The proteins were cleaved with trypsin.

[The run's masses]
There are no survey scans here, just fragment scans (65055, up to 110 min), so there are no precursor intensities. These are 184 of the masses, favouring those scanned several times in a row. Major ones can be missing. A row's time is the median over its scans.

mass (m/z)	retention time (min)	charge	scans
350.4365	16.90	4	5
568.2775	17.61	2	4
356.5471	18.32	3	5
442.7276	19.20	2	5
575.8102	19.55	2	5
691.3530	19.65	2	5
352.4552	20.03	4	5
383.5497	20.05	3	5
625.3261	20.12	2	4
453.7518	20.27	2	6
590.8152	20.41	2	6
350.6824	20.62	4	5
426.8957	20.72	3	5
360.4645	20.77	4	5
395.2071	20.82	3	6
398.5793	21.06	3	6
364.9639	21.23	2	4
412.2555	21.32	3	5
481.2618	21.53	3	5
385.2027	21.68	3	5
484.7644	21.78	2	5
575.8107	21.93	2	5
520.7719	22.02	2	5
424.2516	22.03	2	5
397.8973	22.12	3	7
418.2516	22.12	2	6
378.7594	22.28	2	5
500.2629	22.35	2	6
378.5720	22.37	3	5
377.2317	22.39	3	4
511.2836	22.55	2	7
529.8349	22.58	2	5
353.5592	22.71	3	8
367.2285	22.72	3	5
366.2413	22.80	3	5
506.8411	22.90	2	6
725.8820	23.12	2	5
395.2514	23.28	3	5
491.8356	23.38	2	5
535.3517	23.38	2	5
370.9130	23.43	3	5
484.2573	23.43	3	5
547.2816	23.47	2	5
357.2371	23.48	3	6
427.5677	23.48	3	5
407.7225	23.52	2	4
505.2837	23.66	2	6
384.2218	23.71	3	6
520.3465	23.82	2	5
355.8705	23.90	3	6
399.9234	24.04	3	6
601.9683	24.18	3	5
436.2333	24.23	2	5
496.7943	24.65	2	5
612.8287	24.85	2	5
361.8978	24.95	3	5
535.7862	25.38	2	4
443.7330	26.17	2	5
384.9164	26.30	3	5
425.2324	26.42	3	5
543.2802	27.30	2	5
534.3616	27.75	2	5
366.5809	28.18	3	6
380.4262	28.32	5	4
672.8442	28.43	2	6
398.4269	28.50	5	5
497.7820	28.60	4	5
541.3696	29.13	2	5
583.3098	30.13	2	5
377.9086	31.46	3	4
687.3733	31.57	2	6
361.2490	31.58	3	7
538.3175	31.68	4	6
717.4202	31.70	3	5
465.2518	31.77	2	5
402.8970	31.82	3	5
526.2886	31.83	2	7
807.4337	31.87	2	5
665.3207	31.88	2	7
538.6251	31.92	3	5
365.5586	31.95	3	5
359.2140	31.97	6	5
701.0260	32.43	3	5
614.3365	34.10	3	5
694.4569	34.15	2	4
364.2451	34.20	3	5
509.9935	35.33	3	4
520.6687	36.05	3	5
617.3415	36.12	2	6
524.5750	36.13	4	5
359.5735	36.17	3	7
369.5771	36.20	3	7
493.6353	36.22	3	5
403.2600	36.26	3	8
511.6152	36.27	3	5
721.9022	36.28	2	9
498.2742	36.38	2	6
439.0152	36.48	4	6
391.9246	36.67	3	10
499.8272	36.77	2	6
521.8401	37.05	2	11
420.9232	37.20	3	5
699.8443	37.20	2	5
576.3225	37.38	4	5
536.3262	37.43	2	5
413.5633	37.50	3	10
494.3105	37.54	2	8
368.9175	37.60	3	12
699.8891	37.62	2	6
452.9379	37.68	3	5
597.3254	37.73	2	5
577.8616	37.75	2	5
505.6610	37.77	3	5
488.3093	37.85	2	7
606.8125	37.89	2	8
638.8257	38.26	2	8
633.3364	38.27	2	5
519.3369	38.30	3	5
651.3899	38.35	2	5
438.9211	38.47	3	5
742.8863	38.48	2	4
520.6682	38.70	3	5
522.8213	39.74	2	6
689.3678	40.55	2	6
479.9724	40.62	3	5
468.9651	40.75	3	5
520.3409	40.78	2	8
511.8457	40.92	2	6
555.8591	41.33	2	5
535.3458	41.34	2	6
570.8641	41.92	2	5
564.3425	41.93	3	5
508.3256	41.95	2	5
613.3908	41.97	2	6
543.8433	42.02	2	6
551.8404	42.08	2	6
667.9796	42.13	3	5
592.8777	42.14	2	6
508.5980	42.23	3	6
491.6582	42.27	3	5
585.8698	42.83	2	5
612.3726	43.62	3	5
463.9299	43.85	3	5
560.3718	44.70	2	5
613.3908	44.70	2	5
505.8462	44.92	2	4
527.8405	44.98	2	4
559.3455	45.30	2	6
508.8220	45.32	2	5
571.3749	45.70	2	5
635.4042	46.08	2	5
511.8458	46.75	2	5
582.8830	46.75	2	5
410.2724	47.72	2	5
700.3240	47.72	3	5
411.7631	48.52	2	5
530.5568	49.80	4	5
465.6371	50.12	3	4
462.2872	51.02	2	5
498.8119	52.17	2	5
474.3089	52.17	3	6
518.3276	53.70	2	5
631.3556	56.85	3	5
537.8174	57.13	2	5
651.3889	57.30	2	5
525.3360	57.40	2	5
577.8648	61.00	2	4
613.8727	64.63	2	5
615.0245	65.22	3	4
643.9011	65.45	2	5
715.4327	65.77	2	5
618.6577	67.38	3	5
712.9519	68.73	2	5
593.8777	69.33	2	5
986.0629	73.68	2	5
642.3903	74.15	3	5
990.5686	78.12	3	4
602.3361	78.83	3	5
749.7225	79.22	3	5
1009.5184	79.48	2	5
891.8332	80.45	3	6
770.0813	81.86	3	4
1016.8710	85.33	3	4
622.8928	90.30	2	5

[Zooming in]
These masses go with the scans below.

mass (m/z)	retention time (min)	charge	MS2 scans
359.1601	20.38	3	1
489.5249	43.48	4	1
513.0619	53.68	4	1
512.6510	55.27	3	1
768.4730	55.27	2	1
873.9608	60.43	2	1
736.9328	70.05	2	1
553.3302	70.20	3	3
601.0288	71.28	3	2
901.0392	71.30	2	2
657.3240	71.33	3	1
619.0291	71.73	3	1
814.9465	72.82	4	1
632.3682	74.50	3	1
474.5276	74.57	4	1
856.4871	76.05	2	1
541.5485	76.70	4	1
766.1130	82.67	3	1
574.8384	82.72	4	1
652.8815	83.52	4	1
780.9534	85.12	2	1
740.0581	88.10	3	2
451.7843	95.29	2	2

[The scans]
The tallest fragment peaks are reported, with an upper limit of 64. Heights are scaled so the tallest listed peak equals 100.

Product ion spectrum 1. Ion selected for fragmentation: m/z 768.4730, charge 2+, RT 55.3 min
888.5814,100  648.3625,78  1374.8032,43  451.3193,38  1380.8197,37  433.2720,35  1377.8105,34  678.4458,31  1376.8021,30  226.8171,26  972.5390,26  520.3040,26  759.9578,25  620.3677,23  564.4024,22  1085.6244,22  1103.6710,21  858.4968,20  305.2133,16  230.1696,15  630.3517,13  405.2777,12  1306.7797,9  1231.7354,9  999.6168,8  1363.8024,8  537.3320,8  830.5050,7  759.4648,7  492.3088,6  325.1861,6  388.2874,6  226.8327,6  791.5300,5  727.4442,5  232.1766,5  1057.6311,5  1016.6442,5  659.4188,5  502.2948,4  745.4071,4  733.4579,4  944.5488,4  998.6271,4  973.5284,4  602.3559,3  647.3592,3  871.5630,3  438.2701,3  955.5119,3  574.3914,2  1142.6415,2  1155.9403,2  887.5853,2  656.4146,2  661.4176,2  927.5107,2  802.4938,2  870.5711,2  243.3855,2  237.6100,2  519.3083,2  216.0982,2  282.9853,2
Suggested sequence: (tmtpro)-QSQPLNLK(tmtpro) (confidence 99%)
Annotated peaks: y5 at 888.5814, b3 at 648.3625, y1 at 451.3193, b1 at 433.2720, y3 at 678.4458, b6 at 972.5390, b2 at 520.3040, parent-NH3^2 at 759.9578, a3 at 620.3677, y2 at 564.4024, b7 at 1085.6244, y7 at 1103.6710, b5 at 858.4968, tag ion at 305.2133, b3-H2O at 630.3517, a1 at 405.2777, y6-NH3 at 999.6168, a5 at 830.5050, parent-H2O^2 at 759.4648, a2 at 492.3088, int(PLN) at 325.1861, y4 at 791.5300, a7 at 1057.6311, y6 at 1016.6442, b2-H2O at 502.2948, b4 at 745.4071, a6 at 944.5488, y5-NH3 at 871.5630, int(PLNL) at 438.2701, b6-NH3 at 955.5119, y3-NH3 at 661.4176, int(SQ) at 216.0982

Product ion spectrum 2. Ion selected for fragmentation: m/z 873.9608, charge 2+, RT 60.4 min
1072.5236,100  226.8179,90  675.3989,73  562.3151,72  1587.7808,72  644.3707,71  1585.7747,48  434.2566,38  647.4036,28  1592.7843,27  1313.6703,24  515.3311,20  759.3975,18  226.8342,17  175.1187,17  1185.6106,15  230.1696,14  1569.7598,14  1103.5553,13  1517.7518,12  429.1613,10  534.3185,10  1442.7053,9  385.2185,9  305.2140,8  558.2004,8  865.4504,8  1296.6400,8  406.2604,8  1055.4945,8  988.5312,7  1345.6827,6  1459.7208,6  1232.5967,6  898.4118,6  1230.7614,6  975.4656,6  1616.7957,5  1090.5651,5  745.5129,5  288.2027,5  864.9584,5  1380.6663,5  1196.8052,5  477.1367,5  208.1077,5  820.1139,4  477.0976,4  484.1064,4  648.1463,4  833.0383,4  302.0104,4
Suggested sequence: (tmtpro)-EQIPSEDELNLR (confidence 99%)
Annotated peaks: y9 at 1072.5236, b3 at 675.3989, b2 at 562.3151, y5 at 644.3707, b1 at 434.2566, a3 at 647.4036, y11 at 1313.6703, y4 at 515.3311, y6 at 759.3975, y1 at 175.1187, y10 at 1185.6106, b7 at 1103.5553, int(PSED) at 429.1613, a2 at 534.3185, b10-NH3 at 1442.7053, y3-NH3 at 385.2185, tag ion at 305.2140, int(PSEDE) at 558.2004, parent-NH3^2 at 865.4504, y11-NH3 at 1296.6400, a1 at 406.2604, y9-NH3 at 1055.4945, b6 at 988.5312, b9 at 1345.6827, b10 at 1459.7208, b8 at 1232.5967, y8 at 975.4656, y2 at 288.2027, parent-H2O^2 at 864.9584

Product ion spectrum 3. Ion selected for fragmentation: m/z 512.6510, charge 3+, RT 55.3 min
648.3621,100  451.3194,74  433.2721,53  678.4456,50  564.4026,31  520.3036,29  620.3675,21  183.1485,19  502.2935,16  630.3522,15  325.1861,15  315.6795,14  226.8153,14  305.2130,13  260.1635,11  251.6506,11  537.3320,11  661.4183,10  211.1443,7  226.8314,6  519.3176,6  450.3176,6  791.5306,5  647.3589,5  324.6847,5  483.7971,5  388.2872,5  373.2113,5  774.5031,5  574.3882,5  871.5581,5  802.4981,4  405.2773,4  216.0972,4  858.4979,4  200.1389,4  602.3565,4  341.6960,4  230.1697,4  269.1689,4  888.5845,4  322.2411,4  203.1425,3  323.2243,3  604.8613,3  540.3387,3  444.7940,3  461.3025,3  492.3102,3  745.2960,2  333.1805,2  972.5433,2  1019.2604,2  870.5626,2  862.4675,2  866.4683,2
The same neutral mass as scan 1, in a different charge state and at about the same time. Shared peaks include scan 1's b3, b5, b6, y1, y2, y3, y4 and y5.
Suggested sequence: (tmtpro)-QSQPLNLK(tmtpro) (confidence 99%)
Annotated peaks: b3 at 648.3621, y1 at 451.3194, b1 at 433.2721, y3 at 678.4456, y2 at 564.4026, b2 at 520.3036, a3 at 620.3675, int(PL-CO) at 183.1485, b2-H2O at 502.2935, b3-H2O at 630.3522, int(PLN) at 325.1861, tag ion at 305.2130, y3-NH3 at 661.4183, int(PL) at 211.1443, y4 at 791.5306, y4-NH3 at 774.5031, y5-NH3 at 871.5581, a1 at 405.2773, int(SQ) at 216.0972, b5 at 858.4979, y5 at 888.5845, y5^2 at 444.7940, a2 at 492.3102, b6 at 972.5433

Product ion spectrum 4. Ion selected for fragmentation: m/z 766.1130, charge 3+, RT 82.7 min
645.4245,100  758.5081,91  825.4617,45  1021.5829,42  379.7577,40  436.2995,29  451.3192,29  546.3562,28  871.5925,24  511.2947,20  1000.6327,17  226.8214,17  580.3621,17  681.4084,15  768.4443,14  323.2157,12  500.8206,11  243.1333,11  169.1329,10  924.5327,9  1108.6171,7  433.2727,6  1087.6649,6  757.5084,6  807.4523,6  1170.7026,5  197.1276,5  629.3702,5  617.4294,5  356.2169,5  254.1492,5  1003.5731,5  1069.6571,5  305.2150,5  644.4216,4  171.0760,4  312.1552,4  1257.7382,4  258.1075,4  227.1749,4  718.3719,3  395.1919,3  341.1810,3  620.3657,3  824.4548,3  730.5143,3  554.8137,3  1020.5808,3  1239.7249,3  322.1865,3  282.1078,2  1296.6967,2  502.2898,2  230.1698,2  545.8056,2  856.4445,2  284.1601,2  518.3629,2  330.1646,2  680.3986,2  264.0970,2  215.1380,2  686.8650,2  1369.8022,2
Suggested sequence: (tmtpro)-GALVILESTSPVGSTEK(tmtpro) (confidence 99%)
Annotated peaks: b4 at 645.4245, b5 at 758.5081, y5 at 825.4617, y7 at 1021.5829, y1 at 451.3192, b3 at 546.3562, b6 at 871.5925, y7^2 at 511.2947, b7 at 1000.6327, y2 at 580.3621, y3 at 681.4084, y4 at 768.4443, int(LE) at 243.1333, int(PV-CO) at 169.1329, y6 at 924.5327, y8 at 1108.6171, b2 at 433.2727, b8 at 1087.6649, y5-H2O at 807.4523, b9-H2O at 1170.7026, int(PV) at 197.1276, a4 at 617.4294, int(ILE) at 356.2169, int(PVG) at 254.1492, y7-H2O at 1003.5731, b8-H2O at 1069.6571, tag ion at 305.2150, int(LES-H2O) at 312.1552, b10-H2O at 1257.7382, int(IL) at 227.1749, int(SPVG) at 341.1810, a5 at 730.5143, y8^2 at 554.8137, y10 at 1296.6967, y7-H2O^2 at 502.2898, y8-H2O^2 at 545.8056, int(SPV) at 284.1601, a3 at 518.3629, int(LES) at 330.1646, int(LE-CO) at 215.1380

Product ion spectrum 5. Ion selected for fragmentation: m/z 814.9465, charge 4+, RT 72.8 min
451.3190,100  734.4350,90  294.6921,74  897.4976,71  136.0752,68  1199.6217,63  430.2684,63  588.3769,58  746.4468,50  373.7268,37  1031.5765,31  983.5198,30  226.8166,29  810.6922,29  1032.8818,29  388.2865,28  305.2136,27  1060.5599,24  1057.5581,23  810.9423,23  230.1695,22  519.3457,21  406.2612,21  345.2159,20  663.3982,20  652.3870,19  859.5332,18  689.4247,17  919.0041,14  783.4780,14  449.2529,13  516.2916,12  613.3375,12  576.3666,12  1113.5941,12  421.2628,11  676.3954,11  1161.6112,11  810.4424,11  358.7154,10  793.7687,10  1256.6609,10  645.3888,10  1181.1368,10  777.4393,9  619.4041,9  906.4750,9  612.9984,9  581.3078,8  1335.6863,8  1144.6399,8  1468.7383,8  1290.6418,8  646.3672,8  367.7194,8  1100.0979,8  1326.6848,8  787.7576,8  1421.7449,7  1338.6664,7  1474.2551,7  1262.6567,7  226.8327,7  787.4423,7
Suggested sequence: (tmtpro)-TIGSAYYTENK(tmtpro)EFLGDIGTHK(tmtpro) (confidence 99%)
Annotated peaks: y1 at 451.3190, b5 at 734.4350, y2^2 at 294.6921, b6 at 897.4976, Imm-Y at 136.0752, b16^2 at 1199.6217, y5^2 at 430.2684, y2 at 588.3769, y4 at 746.4468, y4^2 at 373.7268, y7 at 1031.5765, b12^2 at 983.5198, parent-NH3^4 at 810.6922, tag ion at 305.2136, b7 at 1060.5599, parent-NH3^4 13C at 810.9423, b2 at 519.3457, b1 at 406.2612, y3^2 at 345.2159, b4 at 663.3982, y5 at 859.5332, y3 at 689.4247, b11^2 at 919.0041, y7^2 at 516.2916, b3 at 576.3666, b14^2 at 1113.5941, y5-H2O^2 at 421.2628, int(ENK(tmtpro)) at 676.3954, b8 at 1161.6112, parent-H2O^4 at 810.4424, b4-H2O at 645.3888, int(TENK(tmtpro)) at 777.4393, b9 at 1290.6418, y9^2 at 646.3672, b19-NH3^2 at 1326.6848, a9 at 1262.6567

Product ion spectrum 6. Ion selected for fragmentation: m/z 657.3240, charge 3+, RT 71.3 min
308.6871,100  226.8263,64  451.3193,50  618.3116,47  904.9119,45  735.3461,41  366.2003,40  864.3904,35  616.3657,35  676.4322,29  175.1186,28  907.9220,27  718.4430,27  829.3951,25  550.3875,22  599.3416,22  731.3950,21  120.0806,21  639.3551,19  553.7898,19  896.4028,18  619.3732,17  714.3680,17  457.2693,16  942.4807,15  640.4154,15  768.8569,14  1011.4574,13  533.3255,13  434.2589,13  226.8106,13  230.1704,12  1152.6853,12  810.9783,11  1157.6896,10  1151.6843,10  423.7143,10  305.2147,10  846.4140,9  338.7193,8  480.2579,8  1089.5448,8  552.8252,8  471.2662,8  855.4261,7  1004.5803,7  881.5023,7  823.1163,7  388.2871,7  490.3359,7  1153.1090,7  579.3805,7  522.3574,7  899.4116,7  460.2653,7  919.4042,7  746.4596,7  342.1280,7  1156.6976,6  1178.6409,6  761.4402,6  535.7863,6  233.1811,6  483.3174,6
Suggested sequence: (tmtpro)-EGEDEFLDDWRVR (confidence 99%)
Annotated peaks: y4^2 at 308.6871, y9^2 at 618.3116, b4 at 735.3461, y5^2 at 366.2003, b5 at 864.3904, y4 at 616.3657, y1 at 175.1186, y6-NH3 at 829.3951, y4-NH3 at 599.3416, y5 at 731.3950, Imm-F at 120.0806, y8^2 at 553.7898, y5-NH3 at 714.3680, y7-NH3 at 942.4807, y12^2 at 768.8569, b6 at 1011.4574, b1 at 434.2589, y6^2 at 423.7143, tag ion at 305.2147, y6 at 846.4140, y7^2 at 480.2579, y8-NH3 at 1089.5448

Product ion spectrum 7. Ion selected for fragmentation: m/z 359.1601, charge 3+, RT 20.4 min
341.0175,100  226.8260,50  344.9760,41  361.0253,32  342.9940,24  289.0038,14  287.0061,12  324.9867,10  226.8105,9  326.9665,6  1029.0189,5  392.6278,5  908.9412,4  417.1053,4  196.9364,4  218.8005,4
Suggested sequence: none found

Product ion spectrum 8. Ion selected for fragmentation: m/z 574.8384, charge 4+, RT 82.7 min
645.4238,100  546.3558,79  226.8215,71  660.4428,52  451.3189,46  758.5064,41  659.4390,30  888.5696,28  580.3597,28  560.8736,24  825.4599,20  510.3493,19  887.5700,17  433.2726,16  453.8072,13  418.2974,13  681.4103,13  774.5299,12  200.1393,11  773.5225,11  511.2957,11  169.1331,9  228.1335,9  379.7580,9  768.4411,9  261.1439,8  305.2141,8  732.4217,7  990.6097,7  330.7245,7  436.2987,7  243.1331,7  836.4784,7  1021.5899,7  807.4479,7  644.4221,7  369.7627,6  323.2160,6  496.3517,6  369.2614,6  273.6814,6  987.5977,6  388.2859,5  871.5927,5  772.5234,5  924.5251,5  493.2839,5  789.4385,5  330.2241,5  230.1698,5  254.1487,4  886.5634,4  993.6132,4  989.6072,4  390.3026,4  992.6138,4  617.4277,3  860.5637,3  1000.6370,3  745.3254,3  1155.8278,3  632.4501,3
The same neutral mass as scan 4, at another charge and at about the same time. The peaks in common include scan 4's y1, y2, y3, y4, y5, y6, y7 and y7^2.
Suggested sequence: (tmtpro)-GALVILESTSPVGSTEK(tmtpro) (confidence 99%)
Annotated peaks: b4 at 645.4238, b3 at 546.3558, y1 at 451.3189, b5 at 758.5064, y2 at 580.3597, y5 at 825.4599, b2 at 433.2726, y3 at 681.4103, y7^2 at 511.2957, y4 at 768.4411, tag ion at 305.2141, int(LE) at 243.1331, y7 at 1021.5899, y5-H2O at 807.4479, b6 at 871.5927, y6 at 924.5251, int(PVG) at 254.1487, a4 at 617.4277, b7 at 1000.6370

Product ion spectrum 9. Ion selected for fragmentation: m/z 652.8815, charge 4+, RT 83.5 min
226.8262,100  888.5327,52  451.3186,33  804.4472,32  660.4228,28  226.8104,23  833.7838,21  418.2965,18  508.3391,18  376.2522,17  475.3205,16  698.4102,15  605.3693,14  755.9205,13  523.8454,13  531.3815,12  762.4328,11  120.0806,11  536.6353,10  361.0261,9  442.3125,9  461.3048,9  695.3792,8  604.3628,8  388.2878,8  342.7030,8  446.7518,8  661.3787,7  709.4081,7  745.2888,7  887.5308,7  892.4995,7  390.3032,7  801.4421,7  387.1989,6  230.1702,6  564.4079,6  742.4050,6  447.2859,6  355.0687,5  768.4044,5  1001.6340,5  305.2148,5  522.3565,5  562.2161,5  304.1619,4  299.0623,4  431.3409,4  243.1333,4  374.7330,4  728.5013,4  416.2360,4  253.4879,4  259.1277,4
Suggested sequence: (tmtpro)-ILELDIPDGEYYK(tmtpro)K(tmtpro) (confidence 99%)
Annotated peaks: b5 at 888.5327, y1 at 451.3186, y8^2 at 804.4472, b3 at 660.4228, b1 at 418.2965, y6^2 at 698.4102, y4^2 at 605.3693, y7^2 at 755.9205, y3^2 at 523.8454, b2 at 531.3815, y8^3 at 536.6353, y2^2 at 442.3125, y5-NH3^2 at 661.3787, a1 at 390.3032, tag ion at 305.2148, int(PDGEY) at 562.2161, int(LE) at 243.1333

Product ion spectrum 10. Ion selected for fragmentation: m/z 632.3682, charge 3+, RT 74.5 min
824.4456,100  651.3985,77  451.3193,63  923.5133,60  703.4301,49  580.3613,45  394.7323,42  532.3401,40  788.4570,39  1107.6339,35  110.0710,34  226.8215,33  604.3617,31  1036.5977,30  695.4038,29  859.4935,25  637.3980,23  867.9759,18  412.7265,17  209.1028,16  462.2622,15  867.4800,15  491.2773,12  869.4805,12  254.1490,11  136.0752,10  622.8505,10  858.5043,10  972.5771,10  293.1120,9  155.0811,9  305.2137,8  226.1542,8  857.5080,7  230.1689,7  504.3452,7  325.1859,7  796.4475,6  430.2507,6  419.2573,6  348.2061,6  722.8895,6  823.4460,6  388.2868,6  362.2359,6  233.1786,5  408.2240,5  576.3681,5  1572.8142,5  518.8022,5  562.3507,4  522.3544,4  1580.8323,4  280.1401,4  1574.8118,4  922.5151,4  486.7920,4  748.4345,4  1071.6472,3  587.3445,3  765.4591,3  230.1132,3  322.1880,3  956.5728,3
Suggested sequence: (tmtpro)-GGIYEVLAHAEK(tmtpro) (confidence 99%)
Annotated peaks: b5 at 824.4456, y3 at 651.3985, y1 at 451.3193, b6 at 923.5133, y2 at 580.3613, y4^2 at 394.7323, b3 at 532.3401, y4 at 788.4570, b8 at 1107.6339, Imm-H at 110.0710, b7 at 1036.5977, b4 at 695.4038, y5 at 859.4935, int(AH) at 209.1028, Imm-Y at 136.0752, b9^2 at 622.8505, y6 at 972.5771, int(YE) at 293.1120, tag ion at 305.2137, a3 at 504.3452, a5 at 796.4475, y5^2 at 430.2507, b2 at 419.2573, b11^2 at 722.8895, b1 at 362.2359, y2-H2O at 562.3507, int(AHA) at 280.1401, y6^2 at 486.7920, y7 at 1071.6472, int(LAH) at 322.1880
Likely also present: (tmtpro)-GEIVPGVATQWK(tmtpro)/3 at m/z 631.71, with b2 at 491.2773, b3 at 604.3617, y2 at 637.3980, b4 at 703.4301, y3 at 765.4591, b6 at 857.5080, b7 at 956.5728

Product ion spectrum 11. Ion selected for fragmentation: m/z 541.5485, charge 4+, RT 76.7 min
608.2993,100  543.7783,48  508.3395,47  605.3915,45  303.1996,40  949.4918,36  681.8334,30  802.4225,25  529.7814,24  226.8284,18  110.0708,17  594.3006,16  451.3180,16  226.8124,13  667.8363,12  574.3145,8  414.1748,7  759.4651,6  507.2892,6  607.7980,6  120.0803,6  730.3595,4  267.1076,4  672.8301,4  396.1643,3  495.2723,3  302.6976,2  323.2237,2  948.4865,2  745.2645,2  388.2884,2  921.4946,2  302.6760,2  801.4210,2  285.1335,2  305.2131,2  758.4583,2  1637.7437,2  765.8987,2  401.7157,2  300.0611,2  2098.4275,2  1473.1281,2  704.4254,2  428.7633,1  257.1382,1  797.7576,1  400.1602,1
Suggested sequence: (tmtpro)-Q(-nh3)SALDFHEFPVPGK(tmtpro) (confidence 65%)
Annotated peaks: b8^2 at 608.2993, b7^2 at 543.7783, y2 at 508.3395, y3 at 605.3915, y3^2 at 303.1996, b6 at 949.4918, b9^2 at 681.8334, b5 at 802.4225, Imm-H at 110.0708, y1 at 451.3180, b3 at 574.3145, int(FHE) at 414.1748, Imm-F at 120.0803, b10^2 at 730.3595, int(HE) at 267.1076, b9-H2O^2 at 672.8301, int(FHE-H2O) at 396.1643, a6 at 921.4946, int(FH) at 285.1335, tag ion at 305.2131, int(FH-CO) at 257.1382, int(DFH) at 400.1602

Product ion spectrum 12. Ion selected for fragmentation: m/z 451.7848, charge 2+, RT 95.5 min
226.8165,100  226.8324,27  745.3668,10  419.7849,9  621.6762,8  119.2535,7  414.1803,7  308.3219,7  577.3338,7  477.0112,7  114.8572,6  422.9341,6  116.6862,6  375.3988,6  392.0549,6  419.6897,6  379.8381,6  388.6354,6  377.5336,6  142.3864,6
Suggested sequence: no reliable match

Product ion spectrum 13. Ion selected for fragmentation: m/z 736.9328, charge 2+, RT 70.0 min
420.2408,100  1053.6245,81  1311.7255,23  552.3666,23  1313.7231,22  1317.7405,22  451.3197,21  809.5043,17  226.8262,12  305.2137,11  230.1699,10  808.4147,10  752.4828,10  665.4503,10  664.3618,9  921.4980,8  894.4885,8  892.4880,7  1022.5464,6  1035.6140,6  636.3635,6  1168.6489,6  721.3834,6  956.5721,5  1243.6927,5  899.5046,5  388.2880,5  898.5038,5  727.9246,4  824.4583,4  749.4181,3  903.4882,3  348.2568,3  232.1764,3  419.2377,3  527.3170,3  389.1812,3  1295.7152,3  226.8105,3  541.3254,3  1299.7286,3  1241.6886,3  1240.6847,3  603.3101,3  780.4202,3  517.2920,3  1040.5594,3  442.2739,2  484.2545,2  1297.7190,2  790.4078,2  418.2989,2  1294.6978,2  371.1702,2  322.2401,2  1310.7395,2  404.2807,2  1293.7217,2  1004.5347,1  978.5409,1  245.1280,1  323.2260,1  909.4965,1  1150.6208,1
Suggested sequence: (tmtpro)-DPFGSLTK(tmtpro) (confidence 99%)
Annotated peaks: b1 at 420.2408, y7 at 1053.6245, y2 at 552.3666, y1 at 451.3197, y5 at 809.5043, tag ion at 305.2137, b5 at 808.4147, y4 at 752.4828, y3 at 665.4503, b3 at 664.3618, b6 at 921.4980, b7 at 1022.5464, y7-H2O at 1035.6140, a3 at 636.3635, b4 at 721.3834, y6 at 956.5721, parent-H2O^2 at 727.9246, b6-H2O at 903.4882, y7^2 at 527.3170, int(PFGS) at 389.1812, int(PFGSLT) at 603.3101, a5 at 780.4202, b2 at 517.2920, b5-H2O at 790.4078, b7-H2O at 1004.5347, int(PF) at 245.1280

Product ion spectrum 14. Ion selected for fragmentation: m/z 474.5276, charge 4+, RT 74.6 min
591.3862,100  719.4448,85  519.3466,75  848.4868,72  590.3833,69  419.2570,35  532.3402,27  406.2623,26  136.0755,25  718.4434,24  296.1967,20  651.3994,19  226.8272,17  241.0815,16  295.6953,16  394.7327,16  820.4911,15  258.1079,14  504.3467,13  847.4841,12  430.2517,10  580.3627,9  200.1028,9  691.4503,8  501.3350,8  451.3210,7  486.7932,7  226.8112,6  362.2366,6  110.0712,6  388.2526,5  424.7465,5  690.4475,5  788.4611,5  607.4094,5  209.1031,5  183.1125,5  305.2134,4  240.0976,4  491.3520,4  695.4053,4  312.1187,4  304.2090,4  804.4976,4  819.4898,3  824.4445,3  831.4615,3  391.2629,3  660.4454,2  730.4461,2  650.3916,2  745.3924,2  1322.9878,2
The same neutral mass as scan 10, in a different charge state and at about the same time. Shared peaks include scan 10's b5, y1, y2, y3, y4, y4^2, y5^2 and y6^2.
Suggested sequence: (tmtpro)-GGIYEVLAHAEK(tmtpro) (confidence 99%)
Annotated peaks: b2 at 419.2570, b3 at 532.3402, Imm-Y at 136.0755, y3 at 651.3994, y4^2 at 394.7327, a3 at 504.3467, y5^2 at 430.2517, y2 at 580.3627, y1 at 451.3210, y6^2 at 486.7932, b1 at 362.2366, Imm-H at 110.0712, y4 at 788.4611, tag ion at 305.2134, b4 at 695.4053, b5 at 824.4445, a2 at 391.2629

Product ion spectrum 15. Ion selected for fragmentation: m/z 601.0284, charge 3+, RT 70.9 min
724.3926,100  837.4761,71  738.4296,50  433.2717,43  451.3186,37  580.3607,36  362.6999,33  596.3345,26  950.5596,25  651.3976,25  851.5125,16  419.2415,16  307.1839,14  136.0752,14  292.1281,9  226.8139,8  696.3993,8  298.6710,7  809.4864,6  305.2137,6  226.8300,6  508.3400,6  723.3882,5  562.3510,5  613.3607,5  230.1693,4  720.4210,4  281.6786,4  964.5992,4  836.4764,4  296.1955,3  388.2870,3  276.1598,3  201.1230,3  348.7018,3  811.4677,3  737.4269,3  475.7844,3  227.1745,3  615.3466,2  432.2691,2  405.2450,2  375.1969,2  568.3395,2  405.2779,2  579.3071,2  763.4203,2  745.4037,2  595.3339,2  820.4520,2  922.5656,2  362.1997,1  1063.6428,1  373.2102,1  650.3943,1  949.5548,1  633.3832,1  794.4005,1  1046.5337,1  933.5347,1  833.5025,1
Suggested sequence: (tmtpro)-QYQILISAEK(tmtpro) (confidence 99%)
Annotated peaks: b3 at 724.3926, b4 at 837.4761, y4 at 738.4296, b1 at 433.2717, y1 at 451.3186, y2 at 580.3607, b2 at 596.3345, b5 at 950.5596, y3 at 651.3976, y5 at 851.5125, Imm-Y at 136.0752, int(YQ) at 292.1281, a3 at 696.3993, a4 at 809.4864, tag ion at 305.2137, y2-H2O at 562.3510, y4-H2O at 720.4210, y2-H2O^2 at 281.6786, y6 at 964.5992, int(IS) at 201.1230, int(IL) at 227.1745, a2 at 568.3395, a1 at 405.2779, b2-NH3 at 579.3071, b4-NH3 at 820.4520, a5 at 922.5656, b6 at 1063.6428, y3-H2O at 633.3832, b5-NH3 at 933.5347, y5-H2O at 833.5025

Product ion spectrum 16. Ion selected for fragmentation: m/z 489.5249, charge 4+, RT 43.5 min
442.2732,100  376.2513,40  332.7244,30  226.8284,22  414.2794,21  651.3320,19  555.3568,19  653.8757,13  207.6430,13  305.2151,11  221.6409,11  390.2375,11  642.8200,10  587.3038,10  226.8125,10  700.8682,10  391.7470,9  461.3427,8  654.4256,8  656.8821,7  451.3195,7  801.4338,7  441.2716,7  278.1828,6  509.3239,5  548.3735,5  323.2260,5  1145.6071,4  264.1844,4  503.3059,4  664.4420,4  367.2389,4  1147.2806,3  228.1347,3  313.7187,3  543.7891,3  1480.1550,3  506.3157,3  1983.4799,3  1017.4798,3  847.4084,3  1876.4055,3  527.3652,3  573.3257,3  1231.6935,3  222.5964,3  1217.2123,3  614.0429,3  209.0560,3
Suggested sequence: (tmtpro)-HIVQSC(cam)FN(deam)GK(tmtpro)R (confidence 99%)
Annotated peaks: b1 at 442.2732, y3^2 at 332.7244, a1 at 414.2794, y8^2 at 651.3320, b2 at 555.3568, tag ion at 305.2151, b1^2 at 221.6409, y4^2 at 390.2375, y8-NH3^2 at 642.8200, y7^2 at 587.3038, y9^2 at 700.8682, b4^2 at 391.7470, b3 at 654.4256, b2^2 at 278.1828, y3 at 664.4420, int(VQ) at 228.1347, y6^2 at 543.7891, a2 at 527.3652

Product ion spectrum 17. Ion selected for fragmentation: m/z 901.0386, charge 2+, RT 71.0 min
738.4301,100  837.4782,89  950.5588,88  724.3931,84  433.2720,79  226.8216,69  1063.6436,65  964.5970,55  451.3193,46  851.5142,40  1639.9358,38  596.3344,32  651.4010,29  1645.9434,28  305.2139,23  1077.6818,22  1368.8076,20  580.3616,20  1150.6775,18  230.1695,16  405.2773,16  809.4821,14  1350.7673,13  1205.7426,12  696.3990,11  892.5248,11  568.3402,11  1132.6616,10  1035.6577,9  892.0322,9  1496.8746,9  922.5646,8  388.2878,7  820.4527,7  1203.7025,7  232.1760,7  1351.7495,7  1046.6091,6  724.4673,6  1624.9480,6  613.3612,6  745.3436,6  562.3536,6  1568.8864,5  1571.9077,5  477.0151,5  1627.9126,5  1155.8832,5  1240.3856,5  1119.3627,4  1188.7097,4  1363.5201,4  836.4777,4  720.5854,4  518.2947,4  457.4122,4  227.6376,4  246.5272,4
The same neutral mass as scan 15, in a different charge state and at about the same time. Shared peaks include that scan's b5, b6, y1, y2, y3, y4, y5 and y6.
Suggested sequence: (tmtpro)-QYQILISAEK(tmtpro) (confidence 99%)
Annotated peaks: y4 at 738.4301, b4 at 837.4782, b5 at 950.5588, b3 at 724.3931, b1 at 433.2720, b6 at 1063.6436, y6 at 964.5970, y1 at 451.3193, y5 at 851.5142, b2 at 596.3344, y3 at 651.4010, tag ion at 305.2139, y7 at 1077.6818, y9 at 1368.8076, y2 at 580.3616, b7 at 1150.6775, a1 at 405.2773, a4 at 809.4821, b9 at 1350.7673, y8 at 1205.7426, a3 at 696.3990, parent-NH3^2 at 892.5248, a2 at 568.3402, b7-H2O at 1132.6616, parent-H2O^2 at 892.0322, a5 at 922.5646, b4-NH3 at 820.4527, b8-H2O at 1203.7025, b6-NH3 at 1046.6091, y2-H2O at 562.3536, y8-NH3 at 1188.7097, int(YQIL) at 518.2947

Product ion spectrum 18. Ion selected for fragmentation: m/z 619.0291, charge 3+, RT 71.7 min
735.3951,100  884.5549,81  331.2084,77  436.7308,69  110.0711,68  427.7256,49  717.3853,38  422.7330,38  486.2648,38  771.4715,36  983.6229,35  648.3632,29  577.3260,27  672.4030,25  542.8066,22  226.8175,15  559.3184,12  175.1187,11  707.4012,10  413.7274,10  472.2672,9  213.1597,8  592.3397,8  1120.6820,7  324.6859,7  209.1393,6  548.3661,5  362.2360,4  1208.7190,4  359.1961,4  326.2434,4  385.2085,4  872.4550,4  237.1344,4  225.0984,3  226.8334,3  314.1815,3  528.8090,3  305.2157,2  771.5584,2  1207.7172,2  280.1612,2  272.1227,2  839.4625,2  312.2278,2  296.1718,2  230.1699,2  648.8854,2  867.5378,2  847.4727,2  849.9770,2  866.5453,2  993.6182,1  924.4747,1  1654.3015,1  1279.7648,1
Suggested sequence: (tmtpro)-GTNASHVLVLIDGVR (confidence 99%)
Annotated peaks: b5 at 735.3951, y8 at 884.5549, y3 at 331.2084, b6^2 at 436.7308, Imm-H at 110.0711, b6-H2O^2 at 427.7256, b5-H2O at 717.3853, b7^2 at 486.2648, y7 at 771.4715, y9 at 983.6229, b4 at 648.3632, b3 at 577.3260, y6 at 672.4030, b8^2 at 542.8066, y5 at 559.3184, y1 at 175.1187, a5 at 707.4012, int(VL) at 213.1597, b9^2 at 592.3397, y10 at 1120.6820, int(HV-CO) at 209.1393, b1 at 362.2360, int(LVL) at 326.2434, int(IDGV) at 385.2085, b6 at 872.4550, int(HV) at 237.1344, int(SH) at 225.0984, y3-NH3 at 314.1815, tag ion at 305.2157, y11 at 1207.7172, y5^2 at 280.1612, int(DGV) at 272.1227, int(VLV) at 312.2278, b10^2 at 648.8854, y8-H2O at 866.5453

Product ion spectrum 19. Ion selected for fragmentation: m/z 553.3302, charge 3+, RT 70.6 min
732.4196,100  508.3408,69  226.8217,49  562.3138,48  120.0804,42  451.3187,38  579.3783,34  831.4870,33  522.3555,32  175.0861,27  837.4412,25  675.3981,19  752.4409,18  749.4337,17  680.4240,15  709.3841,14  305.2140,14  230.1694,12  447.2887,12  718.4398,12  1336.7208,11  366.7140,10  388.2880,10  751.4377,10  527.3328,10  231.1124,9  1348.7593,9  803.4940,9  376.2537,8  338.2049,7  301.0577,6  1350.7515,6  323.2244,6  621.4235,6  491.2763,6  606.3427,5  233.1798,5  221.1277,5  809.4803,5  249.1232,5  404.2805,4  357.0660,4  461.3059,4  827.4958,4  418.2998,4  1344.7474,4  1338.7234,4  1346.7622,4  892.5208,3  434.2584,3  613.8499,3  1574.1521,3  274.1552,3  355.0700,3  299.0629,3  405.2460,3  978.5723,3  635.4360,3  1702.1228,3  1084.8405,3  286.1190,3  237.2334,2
Suggested sequence: (tmtpro)-EGAIGVFTAGK(tmtpro) (confidence 99%)
Annotated peaks: b5 at 732.4196, y2 at 508.3408, b3 at 562.3138, Imm-F at 120.0804, y1 at 451.3187, y3 at 579.3783, b6 at 831.4870, b4 at 675.3981, y4 at 680.4240, tag ion at 305.2140, int(FT-H2O) at 231.1124, a6 at 803.4940, b2 at 491.2763, int(FT-CO) at 221.1277, y5-H2O at 809.4803, int(FT) at 249.1232, y5 at 827.4958, b1 at 434.2584, y5-H2O^2 at 405.2460

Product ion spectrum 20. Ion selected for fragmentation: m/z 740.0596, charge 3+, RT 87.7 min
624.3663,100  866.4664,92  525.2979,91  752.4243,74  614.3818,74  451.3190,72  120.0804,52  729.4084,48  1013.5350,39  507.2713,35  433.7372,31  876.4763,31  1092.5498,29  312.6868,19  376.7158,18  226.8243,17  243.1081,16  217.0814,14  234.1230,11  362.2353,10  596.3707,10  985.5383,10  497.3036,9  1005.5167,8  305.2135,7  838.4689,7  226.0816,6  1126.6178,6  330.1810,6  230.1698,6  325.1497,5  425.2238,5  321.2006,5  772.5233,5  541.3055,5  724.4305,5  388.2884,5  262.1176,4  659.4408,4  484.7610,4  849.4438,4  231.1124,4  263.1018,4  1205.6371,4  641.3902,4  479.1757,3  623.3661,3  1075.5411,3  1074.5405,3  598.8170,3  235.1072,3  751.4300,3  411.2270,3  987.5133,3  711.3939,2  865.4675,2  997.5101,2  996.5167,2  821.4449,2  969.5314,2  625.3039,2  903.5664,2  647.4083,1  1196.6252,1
Suggested sequence: (tmtpro)-GYVQNFISEFDYK(tmtpro) (confidence 99%)
Annotated peaks: b3 at 624.3663, b5 at 866.4664, b2 at 525.2979, b4 at 752.4243, y2 at 614.3818, y1 at 451.3190, Imm-F at 120.0804, y3 at 729.4084, b6 at 1013.5350, y4 at 876.4763, y6 at 1092.5498, int(QN) at 243.1081, int(SE) at 217.0814, int(NF-CO) at 234.1230, b1 at 362.2353, a3 at 596.3707, a6 at 985.5383, a2 at 497.3036, y5 at 1005.5167, tag ion at 305.2135, a5 at 838.4689, b7 at 1126.6178, a4 at 724.4305, int(NF) at 262.1176, b5-NH3 at 849.4438, int(FD) at 263.1018, y7 at 1205.6371, int(SEFD) at 479.1757, y6-H2O 13C at 1075.5411, y6-H2O at 1074.5405, int(FD-CO) at 235.1072, y5-H2O at 987.5133, y3-H2O at 711.3939, b6-NH3 at 996.5167, b8-NH3 at 1196.6252

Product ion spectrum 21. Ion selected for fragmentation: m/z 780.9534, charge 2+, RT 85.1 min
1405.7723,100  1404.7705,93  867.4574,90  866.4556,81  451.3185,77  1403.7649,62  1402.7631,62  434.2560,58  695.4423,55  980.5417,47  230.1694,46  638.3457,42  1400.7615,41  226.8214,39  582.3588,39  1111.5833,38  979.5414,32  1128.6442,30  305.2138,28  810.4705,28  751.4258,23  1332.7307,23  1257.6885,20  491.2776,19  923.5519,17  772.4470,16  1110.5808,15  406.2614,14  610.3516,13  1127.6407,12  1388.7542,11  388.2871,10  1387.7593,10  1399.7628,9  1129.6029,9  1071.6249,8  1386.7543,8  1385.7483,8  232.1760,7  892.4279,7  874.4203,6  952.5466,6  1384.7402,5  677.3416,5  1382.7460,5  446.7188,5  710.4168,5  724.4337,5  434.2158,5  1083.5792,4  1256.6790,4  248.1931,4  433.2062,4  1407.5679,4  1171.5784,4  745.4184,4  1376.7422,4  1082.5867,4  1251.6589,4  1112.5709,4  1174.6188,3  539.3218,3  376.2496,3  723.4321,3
Suggested sequence: (tmtpro)-EGFLDLMK(tmtpro) (confidence 99%)
Annotated peaks: b5 13C at 867.4574, b5 at 866.4556, y1 at 451.3185, b1 at 434.2560, y3 at 695.4423, b3 at 638.3457, y2 at 582.3588, b6 at 979.5414, tag ion at 305.2138, y4 at 810.4705, b4 at 751.4258, b2 at 491.2776, y5 at 923.5519, b7 at 1110.5808, a1 at 406.2614, a3 at 610.3516, y7 at 1127.6407, int(GFLD) at 433.2062, a7 at 1082.5867, a4 at 723.4321

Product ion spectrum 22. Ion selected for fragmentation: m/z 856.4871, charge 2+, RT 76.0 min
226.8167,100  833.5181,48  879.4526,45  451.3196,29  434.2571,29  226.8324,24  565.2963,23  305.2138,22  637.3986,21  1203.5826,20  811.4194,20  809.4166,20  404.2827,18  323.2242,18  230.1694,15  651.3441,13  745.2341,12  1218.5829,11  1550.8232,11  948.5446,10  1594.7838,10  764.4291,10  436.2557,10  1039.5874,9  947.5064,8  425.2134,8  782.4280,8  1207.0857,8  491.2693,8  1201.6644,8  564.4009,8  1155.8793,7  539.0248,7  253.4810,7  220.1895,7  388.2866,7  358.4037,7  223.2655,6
Suggested sequence: (tmtpro)-MTNIDPVWK(tmtpro) (confidence 99%)
Annotated peaks: y4 at 833.5181, b5 at 879.4526, y1 at 451.3196, tag ion at 305.2138, y2 at 637.3986, b3 at 651.3441, y5 at 948.5446, b4 at 764.4291, b1 at 436.2557

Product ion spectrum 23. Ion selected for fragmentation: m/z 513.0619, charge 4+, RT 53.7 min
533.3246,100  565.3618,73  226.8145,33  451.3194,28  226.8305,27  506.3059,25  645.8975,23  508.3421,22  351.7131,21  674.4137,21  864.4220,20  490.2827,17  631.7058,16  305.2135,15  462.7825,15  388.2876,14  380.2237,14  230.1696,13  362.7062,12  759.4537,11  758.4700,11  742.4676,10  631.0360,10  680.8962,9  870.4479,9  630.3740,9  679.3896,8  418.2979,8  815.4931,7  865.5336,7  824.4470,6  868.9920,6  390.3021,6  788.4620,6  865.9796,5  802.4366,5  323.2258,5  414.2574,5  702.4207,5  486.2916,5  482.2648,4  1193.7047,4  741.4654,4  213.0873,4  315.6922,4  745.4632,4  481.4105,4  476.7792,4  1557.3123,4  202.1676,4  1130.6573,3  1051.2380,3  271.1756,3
Suggested sequence: (tmtpro)-LDPLK(tmtpro)DGHGGK(tmtpro) (confidence 99%)
Annotated peaks: b2 at 533.3246, y3 at 565.3618, y1 at 451.3194, y9^3 at 506.3059, b6^2 at 645.8975, y2 at 508.3421, y4^2 at 351.7131, b7^2 at 674.4137, tag ion at 305.2135, y5^2 at 380.2237, y5 at 759.4537, int(DPLK(tmtpro)) at 758.4700, b3 at 630.3740, b1 at 418.2979, int(PLK(tmtpro)DG) at 815.4931, a1 at 390.3021, y4 at 702.4207, int(DP) at 213.0873

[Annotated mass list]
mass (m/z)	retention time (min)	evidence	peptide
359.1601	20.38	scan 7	no label
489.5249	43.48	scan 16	(tmtpro)-HIVQSC(cam)FN(deam)GK(tmtpro)R
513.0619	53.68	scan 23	(tmtpro)-LDPLK(tmtpro)DGHGGK(tmtpro)
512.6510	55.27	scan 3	(tmtpro)-QSQPLNLK(tmtpro)
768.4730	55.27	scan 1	(tmtpro)-QSQPLNLK(tmtpro)
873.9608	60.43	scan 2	(tmtpro)-EQIPSEDELNLR
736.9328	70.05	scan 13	(tmtpro)-DPFGSLTK(tmtpro)
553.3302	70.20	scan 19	(tmtpro)-EGAIGVFTAGK(tmtpro)
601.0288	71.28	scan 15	(tmtpro)-QYQILISAEK(tmtpro)
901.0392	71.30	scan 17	(tmtpro)-QYQILISAEK(tmtpro)
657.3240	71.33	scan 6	(tmtpro)-EGEDEFLDDWRVR
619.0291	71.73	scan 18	(tmtpro)-GTNASHVLVLIDGVR
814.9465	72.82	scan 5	(tmtpro)-TIGSAYYTENK(tmtpro)EFLGDIGTHK(tmtpro)
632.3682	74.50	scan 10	(tmtpro)-GGIYEVLAHAEK(tmtpro)
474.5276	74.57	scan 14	(tmtpro)-GGIYEVLAHAEK(tmtpro)
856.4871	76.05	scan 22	(tmtpro)-MTNIDPVWK(tmtpro)
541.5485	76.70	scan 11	(tmtpro)-Q(-nh3)SALDFHEFPVPGK(tmtpro) (uncertain)
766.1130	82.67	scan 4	(tmtpro)-GALVILESTSPVGSTEK(tmtpro)
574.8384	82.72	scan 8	(tmtpro)-GALVILESTSPVGSTEK(tmtpro)
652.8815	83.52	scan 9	(tmtpro)-ILELDIPDGEYYK(tmtpro)K(tmtpro)
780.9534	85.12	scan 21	(tmtpro)-EGFLDLMK(tmtpro)
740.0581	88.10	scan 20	(tmtpro)-GYVQNFISEFDYK(tmtpro)
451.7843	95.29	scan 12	no label